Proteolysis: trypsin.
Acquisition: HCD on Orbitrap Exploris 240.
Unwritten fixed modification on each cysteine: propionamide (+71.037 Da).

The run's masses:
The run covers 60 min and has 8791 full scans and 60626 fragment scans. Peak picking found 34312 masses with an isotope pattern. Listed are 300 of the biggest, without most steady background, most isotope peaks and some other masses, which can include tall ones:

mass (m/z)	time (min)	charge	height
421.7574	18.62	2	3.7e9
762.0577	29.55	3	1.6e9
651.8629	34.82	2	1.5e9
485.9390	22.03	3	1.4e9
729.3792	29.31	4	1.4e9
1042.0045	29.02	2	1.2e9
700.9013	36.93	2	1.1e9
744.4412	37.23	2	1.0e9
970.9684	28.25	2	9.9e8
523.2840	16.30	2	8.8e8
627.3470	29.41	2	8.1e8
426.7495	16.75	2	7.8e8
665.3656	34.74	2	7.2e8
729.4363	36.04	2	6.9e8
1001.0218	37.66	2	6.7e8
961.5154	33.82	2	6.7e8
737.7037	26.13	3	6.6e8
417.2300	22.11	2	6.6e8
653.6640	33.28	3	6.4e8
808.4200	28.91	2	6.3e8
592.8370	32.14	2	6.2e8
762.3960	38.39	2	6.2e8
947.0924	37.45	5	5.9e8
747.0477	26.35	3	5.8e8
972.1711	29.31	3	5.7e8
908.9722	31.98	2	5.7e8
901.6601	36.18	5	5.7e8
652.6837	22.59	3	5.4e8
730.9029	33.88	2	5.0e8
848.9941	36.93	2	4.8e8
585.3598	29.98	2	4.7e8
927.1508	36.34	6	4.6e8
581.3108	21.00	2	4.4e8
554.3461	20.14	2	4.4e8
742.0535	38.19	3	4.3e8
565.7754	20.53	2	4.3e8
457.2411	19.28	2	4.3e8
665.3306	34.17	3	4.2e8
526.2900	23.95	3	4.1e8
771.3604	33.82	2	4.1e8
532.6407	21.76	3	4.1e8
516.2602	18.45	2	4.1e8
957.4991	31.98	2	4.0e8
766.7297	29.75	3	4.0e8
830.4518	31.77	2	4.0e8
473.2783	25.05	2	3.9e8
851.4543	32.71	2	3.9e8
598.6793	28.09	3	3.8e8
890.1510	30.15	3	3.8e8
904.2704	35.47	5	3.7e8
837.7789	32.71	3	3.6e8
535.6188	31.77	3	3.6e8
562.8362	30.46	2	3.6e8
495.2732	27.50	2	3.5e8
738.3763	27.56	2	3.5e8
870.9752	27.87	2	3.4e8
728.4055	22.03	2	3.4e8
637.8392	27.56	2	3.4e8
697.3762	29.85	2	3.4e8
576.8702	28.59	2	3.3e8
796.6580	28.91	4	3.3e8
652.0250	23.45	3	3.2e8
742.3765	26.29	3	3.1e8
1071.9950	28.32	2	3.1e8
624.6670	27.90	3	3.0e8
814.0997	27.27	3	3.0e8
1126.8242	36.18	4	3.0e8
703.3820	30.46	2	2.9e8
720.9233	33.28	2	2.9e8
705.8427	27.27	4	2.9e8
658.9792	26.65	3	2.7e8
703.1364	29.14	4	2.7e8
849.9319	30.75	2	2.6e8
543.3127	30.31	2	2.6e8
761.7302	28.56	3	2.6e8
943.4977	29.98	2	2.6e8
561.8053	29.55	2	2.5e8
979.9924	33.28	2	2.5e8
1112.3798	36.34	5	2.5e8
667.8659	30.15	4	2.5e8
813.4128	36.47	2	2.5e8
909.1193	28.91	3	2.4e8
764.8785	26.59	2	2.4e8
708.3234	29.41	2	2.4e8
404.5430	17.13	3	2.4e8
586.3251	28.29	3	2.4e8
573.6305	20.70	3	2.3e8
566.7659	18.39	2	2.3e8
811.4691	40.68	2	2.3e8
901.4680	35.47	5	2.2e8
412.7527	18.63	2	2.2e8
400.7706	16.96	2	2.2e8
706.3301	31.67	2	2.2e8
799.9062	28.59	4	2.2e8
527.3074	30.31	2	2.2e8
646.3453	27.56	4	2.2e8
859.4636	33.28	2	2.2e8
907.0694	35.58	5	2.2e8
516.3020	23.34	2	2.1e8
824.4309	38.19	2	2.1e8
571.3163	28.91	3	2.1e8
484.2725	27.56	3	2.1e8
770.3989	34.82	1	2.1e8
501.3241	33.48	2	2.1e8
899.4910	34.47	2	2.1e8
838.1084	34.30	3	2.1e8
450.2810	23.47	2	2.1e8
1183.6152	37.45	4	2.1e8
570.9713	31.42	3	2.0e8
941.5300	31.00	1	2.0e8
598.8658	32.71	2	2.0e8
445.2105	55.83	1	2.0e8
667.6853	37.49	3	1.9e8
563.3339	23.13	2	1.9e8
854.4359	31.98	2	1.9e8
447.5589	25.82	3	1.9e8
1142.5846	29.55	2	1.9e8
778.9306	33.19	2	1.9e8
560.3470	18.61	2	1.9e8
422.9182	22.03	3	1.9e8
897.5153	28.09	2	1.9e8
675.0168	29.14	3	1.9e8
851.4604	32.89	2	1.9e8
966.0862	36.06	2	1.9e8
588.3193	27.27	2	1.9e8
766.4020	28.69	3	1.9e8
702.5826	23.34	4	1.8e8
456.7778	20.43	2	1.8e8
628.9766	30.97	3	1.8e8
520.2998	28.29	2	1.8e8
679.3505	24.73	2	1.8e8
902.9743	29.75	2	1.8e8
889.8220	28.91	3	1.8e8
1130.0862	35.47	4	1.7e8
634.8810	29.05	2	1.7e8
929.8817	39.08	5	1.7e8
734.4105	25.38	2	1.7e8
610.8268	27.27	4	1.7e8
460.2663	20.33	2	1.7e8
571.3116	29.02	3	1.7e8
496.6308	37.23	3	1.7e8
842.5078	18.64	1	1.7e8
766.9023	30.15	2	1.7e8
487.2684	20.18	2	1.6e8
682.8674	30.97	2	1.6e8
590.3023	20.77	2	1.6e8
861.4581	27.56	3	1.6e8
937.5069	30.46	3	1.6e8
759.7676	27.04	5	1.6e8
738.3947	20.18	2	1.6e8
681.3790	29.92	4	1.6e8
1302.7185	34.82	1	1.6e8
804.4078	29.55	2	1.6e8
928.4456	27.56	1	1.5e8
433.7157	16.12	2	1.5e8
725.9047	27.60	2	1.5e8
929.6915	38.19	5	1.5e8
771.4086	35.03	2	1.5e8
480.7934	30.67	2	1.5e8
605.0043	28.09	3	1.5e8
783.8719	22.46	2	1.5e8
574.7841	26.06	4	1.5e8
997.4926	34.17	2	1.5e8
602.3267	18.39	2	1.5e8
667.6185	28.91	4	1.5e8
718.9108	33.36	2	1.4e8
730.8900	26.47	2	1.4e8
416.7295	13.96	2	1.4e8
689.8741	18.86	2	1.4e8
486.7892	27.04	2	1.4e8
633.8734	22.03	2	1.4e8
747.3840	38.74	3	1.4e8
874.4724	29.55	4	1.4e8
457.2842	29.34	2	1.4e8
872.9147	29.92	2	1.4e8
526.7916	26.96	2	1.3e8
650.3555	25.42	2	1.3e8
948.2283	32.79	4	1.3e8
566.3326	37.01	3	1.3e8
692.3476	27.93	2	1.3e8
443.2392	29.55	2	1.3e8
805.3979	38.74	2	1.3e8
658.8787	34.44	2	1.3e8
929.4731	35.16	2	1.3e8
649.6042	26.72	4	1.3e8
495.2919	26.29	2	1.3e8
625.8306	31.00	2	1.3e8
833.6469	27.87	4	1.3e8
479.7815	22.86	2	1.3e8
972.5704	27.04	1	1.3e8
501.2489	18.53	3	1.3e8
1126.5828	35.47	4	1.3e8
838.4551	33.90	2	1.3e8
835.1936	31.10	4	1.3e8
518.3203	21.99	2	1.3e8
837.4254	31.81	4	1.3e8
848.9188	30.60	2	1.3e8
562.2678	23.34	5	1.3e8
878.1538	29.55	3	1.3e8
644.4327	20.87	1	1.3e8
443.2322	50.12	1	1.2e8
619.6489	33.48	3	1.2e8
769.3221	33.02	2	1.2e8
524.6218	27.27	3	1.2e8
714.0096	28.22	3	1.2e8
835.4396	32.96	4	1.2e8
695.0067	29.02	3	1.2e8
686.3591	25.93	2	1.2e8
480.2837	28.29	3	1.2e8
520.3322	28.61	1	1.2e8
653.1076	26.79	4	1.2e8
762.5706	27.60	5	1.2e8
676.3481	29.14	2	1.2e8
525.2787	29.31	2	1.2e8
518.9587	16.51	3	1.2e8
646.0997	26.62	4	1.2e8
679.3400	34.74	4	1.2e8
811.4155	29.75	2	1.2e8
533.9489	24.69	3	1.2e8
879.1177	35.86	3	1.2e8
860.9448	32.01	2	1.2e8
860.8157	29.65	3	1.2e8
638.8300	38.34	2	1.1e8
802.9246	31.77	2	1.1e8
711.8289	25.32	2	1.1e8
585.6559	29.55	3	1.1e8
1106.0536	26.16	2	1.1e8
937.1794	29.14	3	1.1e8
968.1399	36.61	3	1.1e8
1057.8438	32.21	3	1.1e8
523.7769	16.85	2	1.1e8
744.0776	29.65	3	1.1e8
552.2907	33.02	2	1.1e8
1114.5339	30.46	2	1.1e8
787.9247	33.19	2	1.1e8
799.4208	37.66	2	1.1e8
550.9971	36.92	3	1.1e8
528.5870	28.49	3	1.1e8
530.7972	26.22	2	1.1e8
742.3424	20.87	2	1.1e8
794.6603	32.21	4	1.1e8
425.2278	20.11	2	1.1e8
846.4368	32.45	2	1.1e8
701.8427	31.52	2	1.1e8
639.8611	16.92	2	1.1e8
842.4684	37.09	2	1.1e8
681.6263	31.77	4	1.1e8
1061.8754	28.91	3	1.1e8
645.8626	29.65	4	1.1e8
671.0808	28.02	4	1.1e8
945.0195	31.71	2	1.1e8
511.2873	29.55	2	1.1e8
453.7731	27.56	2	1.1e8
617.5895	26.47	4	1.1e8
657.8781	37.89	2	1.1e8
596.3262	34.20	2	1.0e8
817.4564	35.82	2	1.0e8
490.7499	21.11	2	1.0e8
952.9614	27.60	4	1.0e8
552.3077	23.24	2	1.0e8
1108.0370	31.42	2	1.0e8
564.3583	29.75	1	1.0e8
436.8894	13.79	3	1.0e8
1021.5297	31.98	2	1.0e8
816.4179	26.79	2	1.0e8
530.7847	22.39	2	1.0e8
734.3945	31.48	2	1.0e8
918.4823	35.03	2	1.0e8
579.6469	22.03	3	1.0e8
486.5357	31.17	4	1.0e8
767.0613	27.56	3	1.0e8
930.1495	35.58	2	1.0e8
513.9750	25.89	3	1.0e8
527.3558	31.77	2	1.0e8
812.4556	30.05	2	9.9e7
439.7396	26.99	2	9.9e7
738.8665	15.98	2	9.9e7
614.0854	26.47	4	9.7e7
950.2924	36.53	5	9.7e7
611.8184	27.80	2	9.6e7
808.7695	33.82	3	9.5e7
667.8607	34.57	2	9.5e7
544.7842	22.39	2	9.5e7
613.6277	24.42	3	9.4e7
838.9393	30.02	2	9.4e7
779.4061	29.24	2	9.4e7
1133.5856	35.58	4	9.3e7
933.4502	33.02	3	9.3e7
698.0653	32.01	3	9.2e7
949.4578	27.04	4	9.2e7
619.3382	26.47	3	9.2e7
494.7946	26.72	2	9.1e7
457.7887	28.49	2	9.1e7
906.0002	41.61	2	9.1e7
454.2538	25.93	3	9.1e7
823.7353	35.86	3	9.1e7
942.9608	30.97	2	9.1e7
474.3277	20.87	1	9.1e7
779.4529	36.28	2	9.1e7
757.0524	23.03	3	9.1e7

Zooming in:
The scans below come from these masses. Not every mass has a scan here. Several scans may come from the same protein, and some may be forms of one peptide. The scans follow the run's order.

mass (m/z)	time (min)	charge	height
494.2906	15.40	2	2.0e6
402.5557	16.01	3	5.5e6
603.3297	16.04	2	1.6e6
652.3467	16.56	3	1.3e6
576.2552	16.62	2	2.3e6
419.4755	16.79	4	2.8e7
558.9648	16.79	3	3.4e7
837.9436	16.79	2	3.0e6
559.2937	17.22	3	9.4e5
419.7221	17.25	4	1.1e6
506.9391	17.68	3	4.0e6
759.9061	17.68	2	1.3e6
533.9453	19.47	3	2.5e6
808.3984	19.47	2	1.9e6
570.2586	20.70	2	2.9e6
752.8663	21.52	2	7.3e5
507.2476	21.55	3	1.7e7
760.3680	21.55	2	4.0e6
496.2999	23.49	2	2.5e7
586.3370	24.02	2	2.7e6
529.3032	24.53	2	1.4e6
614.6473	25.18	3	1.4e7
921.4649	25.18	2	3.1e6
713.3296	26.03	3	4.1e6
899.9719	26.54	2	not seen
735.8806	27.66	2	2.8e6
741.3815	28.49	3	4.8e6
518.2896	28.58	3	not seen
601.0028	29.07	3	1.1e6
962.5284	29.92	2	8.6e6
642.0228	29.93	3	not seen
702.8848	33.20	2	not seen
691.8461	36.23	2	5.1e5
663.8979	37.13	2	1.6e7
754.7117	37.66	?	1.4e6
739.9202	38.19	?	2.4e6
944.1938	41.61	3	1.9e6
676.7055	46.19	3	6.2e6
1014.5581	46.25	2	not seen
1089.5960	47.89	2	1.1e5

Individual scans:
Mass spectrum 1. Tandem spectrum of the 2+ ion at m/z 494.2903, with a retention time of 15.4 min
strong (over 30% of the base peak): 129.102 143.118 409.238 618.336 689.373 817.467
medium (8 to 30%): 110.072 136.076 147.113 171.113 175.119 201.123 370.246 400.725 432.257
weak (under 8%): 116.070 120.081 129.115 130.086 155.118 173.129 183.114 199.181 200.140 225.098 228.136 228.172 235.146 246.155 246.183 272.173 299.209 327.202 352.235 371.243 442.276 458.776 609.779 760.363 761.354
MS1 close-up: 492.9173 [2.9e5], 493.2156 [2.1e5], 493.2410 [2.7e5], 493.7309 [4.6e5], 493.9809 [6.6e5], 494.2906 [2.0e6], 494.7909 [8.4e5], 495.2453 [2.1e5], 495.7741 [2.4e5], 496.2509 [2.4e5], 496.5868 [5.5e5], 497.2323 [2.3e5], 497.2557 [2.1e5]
Proposed sequence: AVKAWSVAR - near certain, 99%
Identified fragments:
129.115  immonium R
143.118  a2
171.113  b2
175.119  y1
200.140  int KA
228.172  int VK
246.155  y2
299.209  b3
352.235  b4-H2O
370.246  b4
400.725  y7-NH3^2
409.238  y7^2
432.257  y4
458.776  y8^2
618.336  y5
689.373  y6
817.467  y7

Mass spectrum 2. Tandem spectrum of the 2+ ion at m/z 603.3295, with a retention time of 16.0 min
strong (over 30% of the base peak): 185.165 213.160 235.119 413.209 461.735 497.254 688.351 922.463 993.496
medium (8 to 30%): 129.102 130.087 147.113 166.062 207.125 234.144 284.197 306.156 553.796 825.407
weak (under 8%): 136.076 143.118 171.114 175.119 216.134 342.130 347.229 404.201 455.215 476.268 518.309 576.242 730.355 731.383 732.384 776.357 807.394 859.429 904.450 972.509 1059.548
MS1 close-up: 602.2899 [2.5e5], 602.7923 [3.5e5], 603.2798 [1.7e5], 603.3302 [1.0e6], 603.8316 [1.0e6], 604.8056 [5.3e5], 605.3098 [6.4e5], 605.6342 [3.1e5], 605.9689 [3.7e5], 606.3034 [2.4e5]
Proposed sequence: VLAPHPDELSK - near certain, 99%
Identified fragments:
129.102  y1-H2O
130.087  y1-NH3
147.113  y1
185.165  a2
207.125  int PH-CO
213.160  b2
216.134  y2-H2O
234.144  y2
235.119  int PH
284.197  b3
306.156  int APH
342.130  int PDE
347.229  y3
404.201  y7-H2O^2
413.209  y7^2
455.215  int PDEL
461.735  y8^2
476.268  y4
497.254  y9^2
518.309  b5
553.796  y10^2
576.242  int PHPDE
688.351  y6
807.394  y7-H2O
825.407  y7
859.429  b8
904.450  y8-H2O
922.463  y8
972.509  b9
993.496  y9
1059.548  b10

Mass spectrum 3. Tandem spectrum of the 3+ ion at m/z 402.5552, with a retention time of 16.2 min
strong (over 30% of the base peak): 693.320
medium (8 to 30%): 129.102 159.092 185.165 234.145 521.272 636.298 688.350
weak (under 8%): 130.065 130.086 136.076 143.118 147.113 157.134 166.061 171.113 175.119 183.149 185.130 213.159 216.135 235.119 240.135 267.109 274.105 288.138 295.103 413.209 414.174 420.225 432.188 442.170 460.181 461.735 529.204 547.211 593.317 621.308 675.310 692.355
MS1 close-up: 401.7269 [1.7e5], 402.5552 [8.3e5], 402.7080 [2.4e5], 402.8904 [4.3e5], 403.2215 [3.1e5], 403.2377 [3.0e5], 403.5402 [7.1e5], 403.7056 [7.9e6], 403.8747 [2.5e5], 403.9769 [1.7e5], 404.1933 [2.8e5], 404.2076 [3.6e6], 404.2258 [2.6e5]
Same neutral mass as scan 2, in a different charge state and at about the same time. Shared peaks include that scan's b2, y1, y2, y6, y7^2 and y8^2.
Proposed sequence: VLAPHPDELSK - near certain, 99%
Identified fragments:
129.102  y1-H2O
130.086  y1-NH3
147.113  y1
185.165  a2
213.159  b2
216.135  y2-H2O
234.145  y2
413.209  y7^2
461.735  y8^2
521.272  b10-H2O^2
688.350  y6

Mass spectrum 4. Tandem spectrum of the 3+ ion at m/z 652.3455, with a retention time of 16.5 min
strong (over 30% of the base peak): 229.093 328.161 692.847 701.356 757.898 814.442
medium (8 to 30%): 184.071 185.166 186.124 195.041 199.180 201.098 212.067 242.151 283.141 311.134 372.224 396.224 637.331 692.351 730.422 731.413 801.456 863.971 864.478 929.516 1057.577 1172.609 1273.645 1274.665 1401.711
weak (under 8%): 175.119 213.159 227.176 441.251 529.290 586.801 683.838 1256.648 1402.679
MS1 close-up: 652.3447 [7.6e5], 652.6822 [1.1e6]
Proposed sequence: NNVLIQTDQQATTRPQK - near certain, 99%
Identified fragments:
185.166  int VL-CO
199.180  int LI-CO
201.098  a2
212.067  b2-NH3
213.159  int VL
227.176  int LI
229.093  b2
242.151  int IQ
311.134  b3-NH3
328.161  b3
372.224  y3
441.251  b4
529.290  y9^2
586.801  y10^2
637.331  y11^2
692.351  y12-H2O^2
692.847  y12-NH3^2
701.356  y12^2
730.422  y6
757.898  y13^2
801.456  y7
814.442  y14^2
863.971  y15^2
864.478  y15^2 iso1
929.516  y8
1057.577  y9
1172.609  y10
1273.645  y11
1401.711  y12

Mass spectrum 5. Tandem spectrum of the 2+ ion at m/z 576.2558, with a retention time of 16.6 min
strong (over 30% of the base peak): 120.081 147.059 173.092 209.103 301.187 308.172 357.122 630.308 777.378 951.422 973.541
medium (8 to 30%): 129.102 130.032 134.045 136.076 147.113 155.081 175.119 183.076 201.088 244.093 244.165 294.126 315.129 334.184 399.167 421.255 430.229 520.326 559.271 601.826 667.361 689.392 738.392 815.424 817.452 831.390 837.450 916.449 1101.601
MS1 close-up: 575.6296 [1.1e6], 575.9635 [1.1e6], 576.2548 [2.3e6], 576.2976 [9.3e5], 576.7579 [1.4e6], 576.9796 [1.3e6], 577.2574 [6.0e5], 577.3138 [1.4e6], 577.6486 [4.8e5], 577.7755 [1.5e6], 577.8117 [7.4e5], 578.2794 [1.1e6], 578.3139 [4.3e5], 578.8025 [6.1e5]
Proposed sequence: EACFAEEGPK - near certain, 99%
Identified fragments:
120.081  immonium F
129.102  y1-H2O
147.113  y1
155.081  int GP
173.092  a2
183.076  b2-H2O
201.088  b2
244.165  y2
301.187  y3
357.122  b3-H2O
430.229  y4
559.271  y5
630.308  y6
777.378  y7
951.422  y8

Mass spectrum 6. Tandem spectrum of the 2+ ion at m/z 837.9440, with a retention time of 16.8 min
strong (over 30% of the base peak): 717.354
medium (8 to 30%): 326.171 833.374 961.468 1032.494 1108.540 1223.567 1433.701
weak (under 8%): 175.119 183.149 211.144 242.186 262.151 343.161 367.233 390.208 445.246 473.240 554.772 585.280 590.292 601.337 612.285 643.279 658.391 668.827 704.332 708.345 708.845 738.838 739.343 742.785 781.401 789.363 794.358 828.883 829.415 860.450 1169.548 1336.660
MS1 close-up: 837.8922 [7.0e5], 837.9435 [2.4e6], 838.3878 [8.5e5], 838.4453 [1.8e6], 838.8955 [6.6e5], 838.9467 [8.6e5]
Proposed sequence: LKPLDFKENAEQSR - near certain, 99%
Identified fragments:
175.119  y1
183.149  int PL-CO
211.144  int PL
242.186  b2
262.151  y2
326.171  int PLD
390.208  y3
473.240  int PLDF
554.772  y9^2
590.292  y5
601.337  int PLDFK
612.285  y10^2
668.827  y11^2
704.332  y6
708.345  y12-H2O^2
708.845  y12-NH3^2
717.354  y12^2
781.401  y13^2
833.374  y7
961.468  y8
1108.540  y9
1223.567  y10
1433.701  y12

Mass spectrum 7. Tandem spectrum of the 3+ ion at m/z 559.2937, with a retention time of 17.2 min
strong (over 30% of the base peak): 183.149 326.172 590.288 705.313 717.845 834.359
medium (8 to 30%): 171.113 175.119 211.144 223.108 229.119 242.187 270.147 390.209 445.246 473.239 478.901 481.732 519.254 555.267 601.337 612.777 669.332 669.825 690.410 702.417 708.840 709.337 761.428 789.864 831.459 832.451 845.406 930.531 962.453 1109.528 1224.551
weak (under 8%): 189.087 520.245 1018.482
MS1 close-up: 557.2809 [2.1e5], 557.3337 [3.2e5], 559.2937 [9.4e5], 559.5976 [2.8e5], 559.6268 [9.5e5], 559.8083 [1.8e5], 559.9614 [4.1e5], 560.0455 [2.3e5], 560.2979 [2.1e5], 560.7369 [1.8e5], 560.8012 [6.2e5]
Compared with scan 6, the neutral mass is about 0.99 Da heavier. The peaks in common include that scan's b2, y1, y3 and y5. Moved by the same mass, divided by the ion's charge: that scan's y6 to 705.313, y7 to 834.359, y8 to 962.453, y9 to 1109.528, y9^2 to 555.267.
Proposed sequence: LKPLDFKEN[+0.9840]AEQSR - near certain, 99%
Identified fragments:
175.119  y1
183.149  int PL-CO
211.144  int PL
229.119  int LD
242.187  b2
326.172  int PLD
390.209  y3
473.239  int PLDF
478.901  y12^3
481.732  y8^2
519.254  y4
555.267  y9^2
590.288  y5
601.337  int PLDFK
612.777  y10^2
705.313  y6
708.840  y12-H2O^2
709.337  y12-NH3^2
717.845  y12^2
834.359  y7
962.453  y8
1109.528  y9
1224.551  y10

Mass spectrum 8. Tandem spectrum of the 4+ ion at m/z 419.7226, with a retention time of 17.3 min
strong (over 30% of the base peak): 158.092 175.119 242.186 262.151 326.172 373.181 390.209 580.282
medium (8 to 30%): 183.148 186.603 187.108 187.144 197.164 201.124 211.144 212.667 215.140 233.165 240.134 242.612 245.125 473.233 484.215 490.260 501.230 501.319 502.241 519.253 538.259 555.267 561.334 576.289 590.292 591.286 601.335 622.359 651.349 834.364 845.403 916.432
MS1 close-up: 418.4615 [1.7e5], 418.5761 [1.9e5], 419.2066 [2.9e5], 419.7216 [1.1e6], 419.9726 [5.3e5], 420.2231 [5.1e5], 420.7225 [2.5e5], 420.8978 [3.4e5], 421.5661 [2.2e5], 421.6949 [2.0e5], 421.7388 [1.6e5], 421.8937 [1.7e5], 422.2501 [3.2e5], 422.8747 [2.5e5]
The same neutral mass as scan 7, at another charge and at about the same time. Recurring here: scan 7's b2, y1, y3, y4, y5, y7 and y9^2.
Proposed sequence: LKPLDFKEN[+0.9840]AEQSR - very likely, 95%
Identified fragments:
158.092  y1-NH3
175.119  y1
183.148  int PL-CO
186.603  y3-H2O^2
211.144  int PL
242.186  b2
245.125  y2-NH3
262.151  y2
326.172  int PLD
373.181  y3-NH3
390.209  y3
519.253  y4
555.267  y9^2
590.292  y5
601.335  int PLDFK
834.364  y7

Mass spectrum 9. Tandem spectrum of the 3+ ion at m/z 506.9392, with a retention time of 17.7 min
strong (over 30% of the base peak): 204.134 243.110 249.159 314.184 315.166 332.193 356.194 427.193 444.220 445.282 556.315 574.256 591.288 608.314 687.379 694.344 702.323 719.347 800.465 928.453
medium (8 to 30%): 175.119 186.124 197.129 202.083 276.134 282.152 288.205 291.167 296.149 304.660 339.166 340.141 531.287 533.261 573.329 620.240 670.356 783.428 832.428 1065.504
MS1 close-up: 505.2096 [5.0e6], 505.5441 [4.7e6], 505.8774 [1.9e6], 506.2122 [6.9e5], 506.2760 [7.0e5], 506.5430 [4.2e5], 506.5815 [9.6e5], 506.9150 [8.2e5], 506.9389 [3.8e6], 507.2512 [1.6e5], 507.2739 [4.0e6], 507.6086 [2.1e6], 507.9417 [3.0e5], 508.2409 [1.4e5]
Proposed sequence: KNSNFQLNQLQGK - near certain, 99%
Identified fragments:
186.124  y2-H2O
202.083  int NS
204.134  y2
243.110  int NQ
276.134  int FQ
296.149  b5^2
314.184  y3-H2O
315.166  y3-NH3
332.193  y3
356.194  int QLN
427.193  b4-NH3
444.220  b4
445.282  y4
591.288  b5
670.356  y6-NH3
687.379  y6
702.323  b6-NH3
719.347  b6
783.428  y7-NH3
800.465  y7
832.428  b7

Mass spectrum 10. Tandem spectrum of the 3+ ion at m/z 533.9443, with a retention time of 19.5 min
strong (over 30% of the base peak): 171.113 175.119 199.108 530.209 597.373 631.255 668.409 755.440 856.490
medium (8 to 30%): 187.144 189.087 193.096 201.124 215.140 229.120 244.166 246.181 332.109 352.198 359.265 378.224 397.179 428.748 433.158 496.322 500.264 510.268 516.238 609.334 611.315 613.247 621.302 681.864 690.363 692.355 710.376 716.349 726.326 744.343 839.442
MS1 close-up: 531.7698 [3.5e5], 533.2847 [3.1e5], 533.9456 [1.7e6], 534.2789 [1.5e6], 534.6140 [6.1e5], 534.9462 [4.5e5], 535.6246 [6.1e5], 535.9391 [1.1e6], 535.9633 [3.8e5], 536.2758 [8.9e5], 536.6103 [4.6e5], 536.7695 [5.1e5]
Proposed sequence: TPTSEDLTSATHIVK - near certain, 99%
Identified fragments:
171.113  a2
187.144  int LT-CO
189.087  int TS
199.108  b2
201.124  int DL-CO
215.140  int LT
229.120  int DL
246.181  y2
332.109  int SED
352.198  int THI
359.265  y3
378.224  y7^2
428.748  y8^2
433.158  int TSED
496.322  y4
500.264  y14^3
530.209  int PTSED
597.373  y5
613.247  b6-H2O
631.255  b6
668.409  y6
692.355  y13-H2O^2
716.349  a7
726.326  b7-H2O
744.343  b7
755.440  y7
856.490  y8

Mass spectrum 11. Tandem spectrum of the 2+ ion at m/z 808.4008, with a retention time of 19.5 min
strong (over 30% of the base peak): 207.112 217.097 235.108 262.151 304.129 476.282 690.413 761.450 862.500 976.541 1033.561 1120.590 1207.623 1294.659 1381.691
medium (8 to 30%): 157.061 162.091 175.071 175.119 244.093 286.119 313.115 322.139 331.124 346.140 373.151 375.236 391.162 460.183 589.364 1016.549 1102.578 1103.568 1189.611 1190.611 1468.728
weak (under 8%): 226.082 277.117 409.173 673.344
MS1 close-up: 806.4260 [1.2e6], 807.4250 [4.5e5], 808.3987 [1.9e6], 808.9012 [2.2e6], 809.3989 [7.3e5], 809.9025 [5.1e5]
Proposed sequence: FSSSSSGNTATLTISR - near certain, 99%
Identified fragments:
157.061  int SS-H2O
175.071  int SS
175.119  y1
207.112  a2
217.097  b2-H2O
235.108  b2
262.151  y2
304.129  b3-H2O
322.139  b3
375.236  y3
391.162  b4-H2O
409.173  b4
476.282  y4
589.364  y5
690.413  y6
761.450  y7
862.500  y8
976.541  y9
1033.561  y10
1102.578  y11-H2O
1103.568  y11-NH3
1120.590  y11
1189.611  y12-H2O
1190.611  y12-NH3
1207.623  y12
1294.659  y13
1381.691  y14
1468.728  y15

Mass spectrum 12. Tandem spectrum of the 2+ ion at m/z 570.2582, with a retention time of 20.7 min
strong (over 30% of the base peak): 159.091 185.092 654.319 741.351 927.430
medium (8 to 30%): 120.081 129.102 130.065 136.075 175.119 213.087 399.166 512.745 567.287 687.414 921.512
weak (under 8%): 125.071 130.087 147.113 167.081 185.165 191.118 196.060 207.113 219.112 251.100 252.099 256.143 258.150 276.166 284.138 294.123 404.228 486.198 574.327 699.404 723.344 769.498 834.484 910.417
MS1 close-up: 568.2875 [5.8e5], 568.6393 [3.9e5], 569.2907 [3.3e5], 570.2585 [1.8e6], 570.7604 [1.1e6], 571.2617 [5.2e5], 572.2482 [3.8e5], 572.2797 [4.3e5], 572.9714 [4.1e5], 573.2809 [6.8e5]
Proposed sequence: DPWSSYQTR - near certain, 99%
Identified fragments:
136.075  immonium Y
159.091  immonium W
175.119  y1
185.092  a2
213.087  b2
251.100  int SY
256.143  int PW-CO
276.166  y2
284.138  int PW
399.166  b3
404.228  y3
486.198  b4
512.745  y8^2
567.287  y4
654.319  y5
723.344  y6-H2O
741.351  y6
927.430  y7

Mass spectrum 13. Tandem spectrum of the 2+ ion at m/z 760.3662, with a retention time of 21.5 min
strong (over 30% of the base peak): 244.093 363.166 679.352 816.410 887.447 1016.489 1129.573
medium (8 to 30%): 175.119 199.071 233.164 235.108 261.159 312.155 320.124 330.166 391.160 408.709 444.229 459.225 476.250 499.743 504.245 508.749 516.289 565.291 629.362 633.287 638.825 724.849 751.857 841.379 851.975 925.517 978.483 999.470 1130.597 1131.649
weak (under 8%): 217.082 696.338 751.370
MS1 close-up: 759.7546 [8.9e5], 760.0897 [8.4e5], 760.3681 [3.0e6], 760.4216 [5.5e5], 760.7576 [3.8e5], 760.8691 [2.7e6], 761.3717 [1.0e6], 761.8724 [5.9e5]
Proposed sequence: AGDFLEAHYNNLR - near certain, 99%
Identified fragments:
175.119  y1
233.164  int FL-CO
244.093  b3
261.159  int FL
320.124  int GDF
363.166  a4
391.160  b4
408.709  y6^2
444.229  y7^2
476.250  a5
499.743  y8-H2O^2
504.245  b5
508.749  y8^2
516.289  y4
565.291  y9^2
633.287  b6
638.825  y10^2
679.352  y5
696.338  y11^2
724.849  y12^2
751.370  parent-H2O^2
751.857  parent-NH3^2
816.410  y6
841.379  b8
887.447  y7
999.470  y8-NH3
1016.489  y8
1129.573  y9

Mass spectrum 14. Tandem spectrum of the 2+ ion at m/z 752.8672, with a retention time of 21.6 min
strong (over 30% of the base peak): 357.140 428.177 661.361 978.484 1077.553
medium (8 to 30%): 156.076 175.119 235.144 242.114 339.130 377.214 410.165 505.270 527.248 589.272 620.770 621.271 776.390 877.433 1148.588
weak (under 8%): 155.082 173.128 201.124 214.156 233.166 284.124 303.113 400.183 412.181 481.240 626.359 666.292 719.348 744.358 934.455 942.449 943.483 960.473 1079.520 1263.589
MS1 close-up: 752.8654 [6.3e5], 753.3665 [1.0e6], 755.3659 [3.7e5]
Proposed sequence: [+27.9949]-VNDAVTTDGVQTTR - very likely, 85%
Identified fragments:
173.128  int VT-CO
175.119  y1
201.124  int VT
242.114  b2
339.130  b3-H2O
357.140  b3
377.214  y3
400.183  a4
410.165  b4-H2O
428.177  b4
505.270  y4
527.248  b5
661.361  y6
744.358  parent-NH3^2
776.390  y7
877.433  y8
960.473  y9-H2O
978.484  y9
1077.553  y10
1148.588  y11

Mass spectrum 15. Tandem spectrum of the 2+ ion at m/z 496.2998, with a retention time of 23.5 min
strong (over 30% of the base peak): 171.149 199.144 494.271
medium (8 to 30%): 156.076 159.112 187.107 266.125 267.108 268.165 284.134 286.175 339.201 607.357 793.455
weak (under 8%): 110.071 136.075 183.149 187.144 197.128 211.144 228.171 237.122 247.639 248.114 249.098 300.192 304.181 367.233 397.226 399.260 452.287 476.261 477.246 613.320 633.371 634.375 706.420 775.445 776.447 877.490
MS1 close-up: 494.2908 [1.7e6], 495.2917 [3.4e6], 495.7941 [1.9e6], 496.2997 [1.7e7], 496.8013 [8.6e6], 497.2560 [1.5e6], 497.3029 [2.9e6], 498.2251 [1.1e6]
Proposed sequence: VVSVLPIQH - near certain, 99%
Identified fragments:
110.071  immonium H
156.076  y1
159.112  int VS-CO
171.149  a2
183.149  int LP-CO
187.107  int VS
199.144  b2
211.144  int LP
247.639  y4^2
266.125  y2-H2O
267.108  y2-NH3
268.165  b3-H2O
284.134  y2
286.175  b3
300.192  int SVL
304.181  y5^2
339.201  int PIQ
367.233  b4-H2O
399.260  int VSVL
452.287  int LPIQ
476.261  y4-H2O
477.246  y4-NH3
494.271  y4
607.357  y5
706.420  y6
775.445  y7-H2O
793.455  y7

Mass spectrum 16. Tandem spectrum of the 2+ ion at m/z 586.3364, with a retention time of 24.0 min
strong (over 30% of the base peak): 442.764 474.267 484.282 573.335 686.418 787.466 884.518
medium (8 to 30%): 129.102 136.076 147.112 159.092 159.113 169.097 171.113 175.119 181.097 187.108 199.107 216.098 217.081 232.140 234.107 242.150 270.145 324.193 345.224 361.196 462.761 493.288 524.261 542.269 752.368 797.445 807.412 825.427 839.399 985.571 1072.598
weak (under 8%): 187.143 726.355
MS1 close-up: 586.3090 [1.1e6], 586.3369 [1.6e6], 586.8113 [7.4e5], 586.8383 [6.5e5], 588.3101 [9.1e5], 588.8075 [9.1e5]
Proposed sequence: VSTPTLVEIGR - near certain, 99%
Identified fragments:
159.113  a2
169.097  b2-H2O
171.113  int IG
175.119  y1
181.097  int TP-H2O
187.108  b2
199.107  int TP
232.140  y2
270.145  b3-H2O
345.224  y3
442.764  y8^2
474.267  y4
484.282  y9-H2O^2
493.288  y9^2
573.335  y5
686.418  y6
787.466  y7
884.518  y8
985.571  y9
1072.598  y10

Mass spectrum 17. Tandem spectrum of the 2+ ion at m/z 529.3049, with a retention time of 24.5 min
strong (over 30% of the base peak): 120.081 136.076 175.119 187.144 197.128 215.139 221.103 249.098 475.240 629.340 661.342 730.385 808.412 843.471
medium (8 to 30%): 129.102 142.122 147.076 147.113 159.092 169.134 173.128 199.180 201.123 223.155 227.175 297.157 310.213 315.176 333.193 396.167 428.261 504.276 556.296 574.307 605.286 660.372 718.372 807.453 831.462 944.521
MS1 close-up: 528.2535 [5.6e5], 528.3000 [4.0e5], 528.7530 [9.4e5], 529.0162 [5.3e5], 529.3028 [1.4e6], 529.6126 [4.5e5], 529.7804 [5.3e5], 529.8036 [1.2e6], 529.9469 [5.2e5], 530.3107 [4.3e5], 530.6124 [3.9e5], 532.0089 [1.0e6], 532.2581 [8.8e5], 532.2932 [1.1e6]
Proposed sequence: LTLTPAQWK - near certain, 99%
Identified fragments:
129.102  y1-H2O
147.113  y1
159.092  immonium W
187.144  a2
197.128  b2-H2O
215.139  b2
297.157  int PAQ
310.213  b3-H2O
315.176  y5^2
333.193  y2
629.340  y5
730.385  y6
843.471  y7
944.521  y8

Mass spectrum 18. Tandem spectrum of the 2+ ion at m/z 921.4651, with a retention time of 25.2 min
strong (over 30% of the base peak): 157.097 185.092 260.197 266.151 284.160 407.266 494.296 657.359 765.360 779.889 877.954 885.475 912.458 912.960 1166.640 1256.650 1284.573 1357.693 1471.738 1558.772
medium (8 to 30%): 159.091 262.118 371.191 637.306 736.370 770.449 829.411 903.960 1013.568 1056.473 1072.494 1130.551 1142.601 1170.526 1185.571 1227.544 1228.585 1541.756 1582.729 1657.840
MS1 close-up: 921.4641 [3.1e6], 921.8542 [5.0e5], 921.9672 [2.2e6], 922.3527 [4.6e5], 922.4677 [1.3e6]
Proposed sequence: SPVSNTNEKDIYSFLK - near certain, 99%
Identified fragments:
157.097  a2
185.092  b2
260.197  y2
266.151  b3-H2O
284.160  b3
371.191  b4
407.266  y3
494.296  y4
657.359  y5
736.370  y12^2
770.449  y6
779.889  y13^2
829.411  y14^2
877.954  y15^2
885.475  y7
912.458  parent-H2O^2
912.960  parent-NH3^2
1013.568  y8
1072.494  b10
1142.601  y9
1185.571  b11
1256.650  y10
1357.693  y11
1471.738  y12
1541.756  y13-NH3
1558.772  y13
1582.729  b14
1657.840  y14

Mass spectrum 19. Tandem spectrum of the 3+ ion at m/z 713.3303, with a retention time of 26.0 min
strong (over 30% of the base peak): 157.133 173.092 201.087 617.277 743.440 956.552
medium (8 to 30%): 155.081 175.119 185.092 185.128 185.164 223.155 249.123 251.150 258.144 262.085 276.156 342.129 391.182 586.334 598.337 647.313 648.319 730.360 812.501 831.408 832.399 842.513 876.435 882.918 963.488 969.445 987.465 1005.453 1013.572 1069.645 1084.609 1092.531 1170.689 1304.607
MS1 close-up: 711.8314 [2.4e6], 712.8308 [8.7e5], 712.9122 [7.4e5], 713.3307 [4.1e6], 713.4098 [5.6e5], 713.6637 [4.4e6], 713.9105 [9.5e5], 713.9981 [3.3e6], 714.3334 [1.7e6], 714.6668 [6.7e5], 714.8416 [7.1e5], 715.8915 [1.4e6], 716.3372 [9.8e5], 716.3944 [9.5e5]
Proposed sequence: AETFTFHADICTLPEDEK - very likely, 90%
Identified fragments:
173.092  a2
201.087  b2
249.123  int TF
258.144  y2-H2O
276.156  y2
342.129  int PED
391.182  y3
617.277  y5
730.360  y6
831.408  y7
969.445  y16^2
1005.453  y8
1304.607  y11

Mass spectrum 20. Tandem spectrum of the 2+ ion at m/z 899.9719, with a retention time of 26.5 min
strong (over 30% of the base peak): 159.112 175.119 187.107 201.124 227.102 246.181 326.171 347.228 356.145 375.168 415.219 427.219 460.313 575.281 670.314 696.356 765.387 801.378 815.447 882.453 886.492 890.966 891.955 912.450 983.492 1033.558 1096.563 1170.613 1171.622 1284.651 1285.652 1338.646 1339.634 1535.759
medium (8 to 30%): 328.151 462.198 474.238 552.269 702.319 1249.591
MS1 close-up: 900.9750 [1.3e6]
Proposed sequence: VSLDVNHFAPEELTVK as its M+1 isotope - very likely, 90%
Identified fragments:
159.112  a2
187.107  b2
201.124  int SL
227.102  int PE
246.181  y2
347.228  y3
356.145  int PEE
415.219  b4
460.313  y4
765.387  b7
815.447  y7
886.492  y8
890.966  parent-NH3^2
912.450  b8
983.492  b9
1033.558  y9
1170.613  y10
1171.622  y10 iso1
1284.651  y11
1285.652  y11 iso1
1338.646  b12
1535.759  b14-NH3

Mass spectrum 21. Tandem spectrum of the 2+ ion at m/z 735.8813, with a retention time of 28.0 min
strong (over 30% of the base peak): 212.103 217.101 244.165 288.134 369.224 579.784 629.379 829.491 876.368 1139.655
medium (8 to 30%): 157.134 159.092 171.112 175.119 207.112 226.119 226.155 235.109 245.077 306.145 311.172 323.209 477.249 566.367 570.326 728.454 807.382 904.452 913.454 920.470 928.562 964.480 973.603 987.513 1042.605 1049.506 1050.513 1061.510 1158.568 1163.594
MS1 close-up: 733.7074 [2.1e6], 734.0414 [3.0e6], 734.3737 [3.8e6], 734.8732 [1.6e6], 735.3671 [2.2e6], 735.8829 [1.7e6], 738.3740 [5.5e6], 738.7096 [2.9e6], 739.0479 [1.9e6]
Proposed sequence: DESPNVTVFIPPR - near certain, 99%
Identified fragments:
175.119  y1
245.077  b2
311.172  int PNV
369.224  y3
570.326  y10^2
629.379  y5
728.454  y6
829.491  y7
928.562  y8
1042.605  y9
1139.655  y10

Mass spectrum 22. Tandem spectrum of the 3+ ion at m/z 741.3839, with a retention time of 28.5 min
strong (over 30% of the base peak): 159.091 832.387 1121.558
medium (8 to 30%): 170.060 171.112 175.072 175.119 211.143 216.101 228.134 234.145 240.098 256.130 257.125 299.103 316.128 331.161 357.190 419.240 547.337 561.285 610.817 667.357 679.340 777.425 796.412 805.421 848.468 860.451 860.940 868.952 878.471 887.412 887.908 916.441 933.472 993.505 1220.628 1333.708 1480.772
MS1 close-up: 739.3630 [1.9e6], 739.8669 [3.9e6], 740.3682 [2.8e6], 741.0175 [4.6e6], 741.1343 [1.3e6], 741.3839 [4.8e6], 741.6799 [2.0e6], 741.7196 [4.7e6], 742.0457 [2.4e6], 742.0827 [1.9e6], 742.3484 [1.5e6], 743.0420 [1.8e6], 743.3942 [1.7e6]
Proposed sequence: GIWEQQFLVQDTTEKPFR - very likely, 90%
Identified fragments:
159.091  immonium W
171.112  b2
175.119  y1
228.134  int VQ
257.125  int QQ
316.128  int WE
357.190  b3
419.240  y3
547.337  y4
561.285  y9^2
610.817  y10^2
667.357  y11^2
777.425  y6
796.412  y13-NH3^2
860.451  y7-H2O
868.952  y14^2
878.471  y7
933.472  y15^2
993.505  y8
1121.558  y9
1220.628  y10
1333.708  y11
1480.772  y12

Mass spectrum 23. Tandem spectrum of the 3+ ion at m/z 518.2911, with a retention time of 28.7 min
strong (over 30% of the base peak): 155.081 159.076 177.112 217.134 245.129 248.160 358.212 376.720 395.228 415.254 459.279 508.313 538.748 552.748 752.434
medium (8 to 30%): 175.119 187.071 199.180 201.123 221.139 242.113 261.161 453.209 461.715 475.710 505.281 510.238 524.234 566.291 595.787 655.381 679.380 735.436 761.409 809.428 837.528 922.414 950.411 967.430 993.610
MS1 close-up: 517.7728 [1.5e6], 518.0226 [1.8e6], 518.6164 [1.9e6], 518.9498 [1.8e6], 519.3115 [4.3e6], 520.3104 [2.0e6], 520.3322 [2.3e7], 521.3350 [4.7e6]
Proposed sequence: FNRPFVLIIYDR - very likely, 90%
Identified fragments:
175.119  y1
453.209  y3
566.291  y4
679.380  y5
761.409  b6

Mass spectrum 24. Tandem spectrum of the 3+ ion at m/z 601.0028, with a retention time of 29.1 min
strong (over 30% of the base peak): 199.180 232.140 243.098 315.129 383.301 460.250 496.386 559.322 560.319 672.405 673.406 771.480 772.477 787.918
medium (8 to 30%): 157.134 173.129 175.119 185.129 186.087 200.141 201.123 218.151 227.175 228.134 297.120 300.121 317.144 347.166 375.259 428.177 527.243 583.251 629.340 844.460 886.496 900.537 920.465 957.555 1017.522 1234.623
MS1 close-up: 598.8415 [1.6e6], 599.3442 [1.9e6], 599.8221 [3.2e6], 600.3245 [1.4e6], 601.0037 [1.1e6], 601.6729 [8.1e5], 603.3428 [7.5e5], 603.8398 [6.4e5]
Proposed sequence: IIGGLLDAKGSFPWQAK - very likely, 90%
Identified fragments:
199.180  a2
200.141  y2-H2O
201.123  y2-NH3
218.151  y2
227.175  b2
228.134  int IGG
629.340  y5
787.918  y15^2
844.460  y16^2
920.465  y8
1234.623  y11

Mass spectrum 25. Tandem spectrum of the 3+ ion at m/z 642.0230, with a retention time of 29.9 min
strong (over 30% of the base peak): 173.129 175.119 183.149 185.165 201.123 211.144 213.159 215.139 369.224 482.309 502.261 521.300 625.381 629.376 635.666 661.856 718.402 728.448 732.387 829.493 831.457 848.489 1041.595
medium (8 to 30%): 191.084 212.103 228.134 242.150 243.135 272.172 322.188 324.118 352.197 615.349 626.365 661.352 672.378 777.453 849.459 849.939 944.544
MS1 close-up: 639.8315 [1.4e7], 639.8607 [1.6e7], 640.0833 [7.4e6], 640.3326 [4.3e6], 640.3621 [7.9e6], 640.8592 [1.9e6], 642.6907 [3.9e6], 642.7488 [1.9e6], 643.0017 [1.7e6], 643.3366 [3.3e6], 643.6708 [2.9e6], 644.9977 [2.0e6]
Relative to scan 21, this peptide measures about 453.30 Da heavier. Shared peaks include that scan's y1, y3, y5, y6 and y7.
Proposed sequence: VLIQDESPNVTVFIPPR - near certain, 99%
Identified fragments:
175.119  y1
185.165  a2
213.159  b2
272.172  y2
352.197  y3-NH3
369.224  y3
482.309  y4
629.376  y5
728.448  y6
829.493  y7

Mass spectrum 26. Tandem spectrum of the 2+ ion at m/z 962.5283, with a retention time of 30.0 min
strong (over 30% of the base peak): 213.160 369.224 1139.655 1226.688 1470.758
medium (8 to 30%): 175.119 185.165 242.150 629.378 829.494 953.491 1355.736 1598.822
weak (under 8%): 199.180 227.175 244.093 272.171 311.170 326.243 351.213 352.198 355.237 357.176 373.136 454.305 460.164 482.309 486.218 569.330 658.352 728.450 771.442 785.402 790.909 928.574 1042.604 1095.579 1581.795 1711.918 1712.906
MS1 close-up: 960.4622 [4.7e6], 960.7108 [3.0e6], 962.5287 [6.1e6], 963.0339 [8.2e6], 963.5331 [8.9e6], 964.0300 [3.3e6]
Same neutral mass as scan 25, in a different charge state and at about the same time. Shared peaks include that scan's b2, y1, y2, y3, y4, y5, y6 and y7.
Proposed sequence: VLIQDESPNVTVFIPPR - near certain, 99%
Identified fragments:
175.119  y1
185.165  a2
199.180  int LI-CO
213.160  b2
227.175  int LI
242.150  int IQ
244.093  int QD
272.171  y2
311.170  int PNV
326.243  b3
351.213  y3-H2O
352.198  y3-NH3
355.237  int LIQ
357.176  int IQD
369.224  y3
373.136  int QDE
454.305  b4
482.309  y4
486.218  int IQDE
569.330  b5
629.378  y5
658.352  int PNVTVF
728.450  y6
785.402  b7
790.909  y14-H2O^2
829.494  y7
928.574  y8
1042.604  y9
1095.579  b10
1139.655  y10
1226.688  y11
1355.736  y12
1470.758  y13
1581.795  y14-NH3
1598.822  y14
1711.918  y15

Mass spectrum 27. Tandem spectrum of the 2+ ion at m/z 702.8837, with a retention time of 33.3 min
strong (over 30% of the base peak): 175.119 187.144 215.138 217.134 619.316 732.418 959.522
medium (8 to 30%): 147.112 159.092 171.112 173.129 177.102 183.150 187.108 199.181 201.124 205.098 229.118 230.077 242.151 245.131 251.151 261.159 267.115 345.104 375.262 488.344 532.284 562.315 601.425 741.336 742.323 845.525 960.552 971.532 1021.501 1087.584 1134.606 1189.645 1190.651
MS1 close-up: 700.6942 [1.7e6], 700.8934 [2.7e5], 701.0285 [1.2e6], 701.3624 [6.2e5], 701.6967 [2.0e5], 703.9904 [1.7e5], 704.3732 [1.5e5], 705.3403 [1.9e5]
Proposed sequence: GFLQNLLSASQAR - near certain, 99%
Identified fragments:
175.119  y1
177.102  a2
205.098  b2
532.284  y5
619.316  y6
959.522  y9
1087.584  y10

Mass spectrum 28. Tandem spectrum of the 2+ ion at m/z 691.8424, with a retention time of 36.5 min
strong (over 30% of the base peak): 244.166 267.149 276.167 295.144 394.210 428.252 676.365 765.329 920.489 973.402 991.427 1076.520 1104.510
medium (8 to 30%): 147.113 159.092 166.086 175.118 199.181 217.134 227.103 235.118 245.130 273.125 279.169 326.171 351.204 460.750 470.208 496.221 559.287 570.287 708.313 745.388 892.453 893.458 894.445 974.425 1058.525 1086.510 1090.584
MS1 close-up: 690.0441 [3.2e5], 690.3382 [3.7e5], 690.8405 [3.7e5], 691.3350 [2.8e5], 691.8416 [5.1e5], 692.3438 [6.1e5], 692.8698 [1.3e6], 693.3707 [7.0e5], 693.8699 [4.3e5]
Proposed sequence: HPYFYGPELLF - near certain, 99%
Identified fragments:
166.086  y1
235.118  b2
279.169  y2
496.221  b8^2
708.313  b5
765.329  b6
991.427  b8
1076.520  a9
1086.510  b9-H2O
1104.510  b9

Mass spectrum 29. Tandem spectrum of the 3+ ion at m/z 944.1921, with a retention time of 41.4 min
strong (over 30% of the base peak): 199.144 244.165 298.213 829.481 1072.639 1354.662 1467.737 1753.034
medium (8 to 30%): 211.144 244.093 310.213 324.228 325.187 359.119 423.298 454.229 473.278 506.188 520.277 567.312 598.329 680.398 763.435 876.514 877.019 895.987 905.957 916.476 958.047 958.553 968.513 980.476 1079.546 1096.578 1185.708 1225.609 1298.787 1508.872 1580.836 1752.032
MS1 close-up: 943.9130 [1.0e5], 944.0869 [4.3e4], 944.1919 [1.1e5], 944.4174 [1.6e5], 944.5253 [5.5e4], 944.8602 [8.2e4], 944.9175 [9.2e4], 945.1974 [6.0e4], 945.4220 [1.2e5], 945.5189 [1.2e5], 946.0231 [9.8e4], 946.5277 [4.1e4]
Proposed sequence: VVVLDENFYPLNELIPLVYIKDPK - very likely, 90%
Identified fragments:
199.144  b2
211.144  int PL
244.093  int EN
244.165  y2
298.213  b3
310.213  int PLV
324.228  int LIP
325.187  int PLN
359.119  int DEN
423.298  int IPLV
454.229  int PLNE
473.278  int PLVY
506.188  int DENF
520.277  int YIKD
567.312  int PLNEL
680.398  int PLNELI
763.435  y6
876.514  y15^2
877.019  y15^2 iso1
916.476  b8
958.047  y16^2
958.553  y8-NH3
1072.639  y9
1079.546  b9
1752.032  y15
1753.034  y15 iso1

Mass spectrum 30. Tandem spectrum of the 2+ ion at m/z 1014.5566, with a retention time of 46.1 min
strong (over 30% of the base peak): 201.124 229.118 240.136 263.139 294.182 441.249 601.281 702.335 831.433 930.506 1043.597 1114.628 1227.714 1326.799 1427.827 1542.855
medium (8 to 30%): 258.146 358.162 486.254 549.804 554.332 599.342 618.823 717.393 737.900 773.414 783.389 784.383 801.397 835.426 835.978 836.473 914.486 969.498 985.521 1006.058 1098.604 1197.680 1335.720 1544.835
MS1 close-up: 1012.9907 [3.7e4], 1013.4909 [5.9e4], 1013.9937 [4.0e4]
Proposed sequence: DLEKDTVLALVNYIFFK - near certain, 99%
Identified fragments:
201.124  a2
229.118  b2
240.136  int EK-H2O
258.146  int EK
294.182  y2
358.162  b3
441.249  y3
486.254  b4
549.804  b10^2
554.332  y4
599.342  b11^2
601.281  b5
702.335  b6
717.393  y5
737.900  b13^2
783.389  b7-H2O
784.383  b7-NH3
801.397  b7
831.433  y6
835.978  y14^2
836.473  y14^2 iso1
914.486  b8
930.506  y7
985.521  b9
1006.058  parent-NH3^2
1043.597  y8
1098.604  b10
1114.628  y9
1197.680  b11
1227.714  y10
1326.799  y11
1427.827  y12
1542.855  y13

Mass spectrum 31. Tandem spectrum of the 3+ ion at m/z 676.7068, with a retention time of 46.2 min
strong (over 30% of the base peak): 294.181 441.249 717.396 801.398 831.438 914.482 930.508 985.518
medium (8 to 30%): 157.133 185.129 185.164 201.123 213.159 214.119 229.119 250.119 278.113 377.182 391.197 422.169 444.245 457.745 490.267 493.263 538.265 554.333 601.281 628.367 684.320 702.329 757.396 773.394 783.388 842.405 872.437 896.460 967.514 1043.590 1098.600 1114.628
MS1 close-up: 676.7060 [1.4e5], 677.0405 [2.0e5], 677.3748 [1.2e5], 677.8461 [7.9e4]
The same neutral mass as scan 30, at another charge and at about the same time. Shared peaks include that scan's y2, y3, y4, y5, y6, y7, y8 and y9.
Proposed sequence: DLEKDTVLALVNYIFFK - near certain, 99%
Identified fragments:
157.133  int LA-CO
185.129  int LA
185.164  int VL-CO
201.123  a2
213.159  int VL
214.119  int VN
229.119  b2
250.119  int NY-CO
278.113  int NY
294.181  y2
377.182  int VNY
391.197  int NYI
441.249  y3
444.245  int KDTV
457.745  b8^2
490.267  int LVNY
493.263  b9^2
538.265  int NYIF
554.333  y4
601.281  b5
684.320  b6-H2O
702.329  b6
717.396  y5
783.388  b7-H2O
801.398  b7
831.438  y6
914.482  b8
930.508  y7
967.514  b9-H2O
985.518  b9
1043.590  y8
1098.600  b10
1114.628  y9

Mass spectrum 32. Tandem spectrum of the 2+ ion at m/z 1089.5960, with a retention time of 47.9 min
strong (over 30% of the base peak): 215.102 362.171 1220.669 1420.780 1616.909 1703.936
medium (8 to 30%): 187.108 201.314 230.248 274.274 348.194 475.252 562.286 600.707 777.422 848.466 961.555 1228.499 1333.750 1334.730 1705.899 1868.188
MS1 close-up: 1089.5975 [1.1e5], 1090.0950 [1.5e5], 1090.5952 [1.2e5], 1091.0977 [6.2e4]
Proposed sequence: DVFISPVSISTALAMLSLGTR - near certain, 99%
Identified fragments:
187.108  a2
215.102  b2
348.194  int FIS
362.171  b3
475.252  b4
562.286  b5
777.422  y7
848.466  y8
961.555  y9
1220.669  y12
1333.750  y13
1420.780  y14
1616.909  y16
1703.936  y17

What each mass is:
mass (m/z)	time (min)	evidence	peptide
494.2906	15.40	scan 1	AVKAWSVAR
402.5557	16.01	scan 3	VLAPHPDELSK
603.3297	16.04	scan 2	VLAPHPDELSK
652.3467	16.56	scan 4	NNVLIQTDQQATTRPQK
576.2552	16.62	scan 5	EACFAEEGPK
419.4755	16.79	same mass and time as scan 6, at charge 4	LKPLDFKENAEQSR
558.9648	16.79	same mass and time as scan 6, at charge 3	LKPLDFKENAEQSR
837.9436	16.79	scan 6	LKPLDFKENAEQSR
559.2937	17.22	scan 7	LKPLDFKEN[+0.9840]AEQSR
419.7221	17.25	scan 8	LKPLDFKEN[+0.9840]AEQSR
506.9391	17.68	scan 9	KNSNFQLNQLQGK
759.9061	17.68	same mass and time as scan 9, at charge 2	KNSNFQLNQLQGK
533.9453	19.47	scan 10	TPTSEDLTSATHIVK
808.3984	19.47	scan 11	FSSSSSGNTATLTISR
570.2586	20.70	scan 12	DPWSSYQTR
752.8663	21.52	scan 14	[+27.9949]-VNDAVTTDGVQTTR
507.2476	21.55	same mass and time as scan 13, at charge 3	AGDFLEAHYNNLR
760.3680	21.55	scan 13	AGDFLEAHYNNLR
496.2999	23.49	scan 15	VVSVLPIQH
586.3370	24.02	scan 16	VSTPTLVEIGR
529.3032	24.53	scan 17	LTLTPAQWK
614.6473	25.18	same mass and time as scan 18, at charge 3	SPVSNTNEKDIYSFLK
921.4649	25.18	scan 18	SPVSNTNEKDIYSFLK
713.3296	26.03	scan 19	AETFTFHADICTLPEDEK
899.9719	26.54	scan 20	VSLDVNHFAPEELTVK as its M+1 isotope
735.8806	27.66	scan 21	DESPNVTVFIPPR
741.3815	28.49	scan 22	GIWEQQFLVQDTTEKPFR
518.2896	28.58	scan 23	FNRPFVLIIYDR
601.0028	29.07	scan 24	IIGGLLDAKGSFPWQAK
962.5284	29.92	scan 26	VLIQDESPNVTVFIPPR
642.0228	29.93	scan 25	VLIQDESPNVTVFIPPR
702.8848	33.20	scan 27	GFLQNLLSASQAR
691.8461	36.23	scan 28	HPYFYGPELLF
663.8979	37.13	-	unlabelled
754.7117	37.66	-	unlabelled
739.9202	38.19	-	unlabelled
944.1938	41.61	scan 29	VVVLDENFYPLNELIPLVYIKDPK
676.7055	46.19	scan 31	DLEKDTVLALVNYIFFK
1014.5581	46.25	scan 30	DLEKDTVLALVNYIFFK
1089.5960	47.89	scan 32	DVFISPVSISTALAMLSLGTR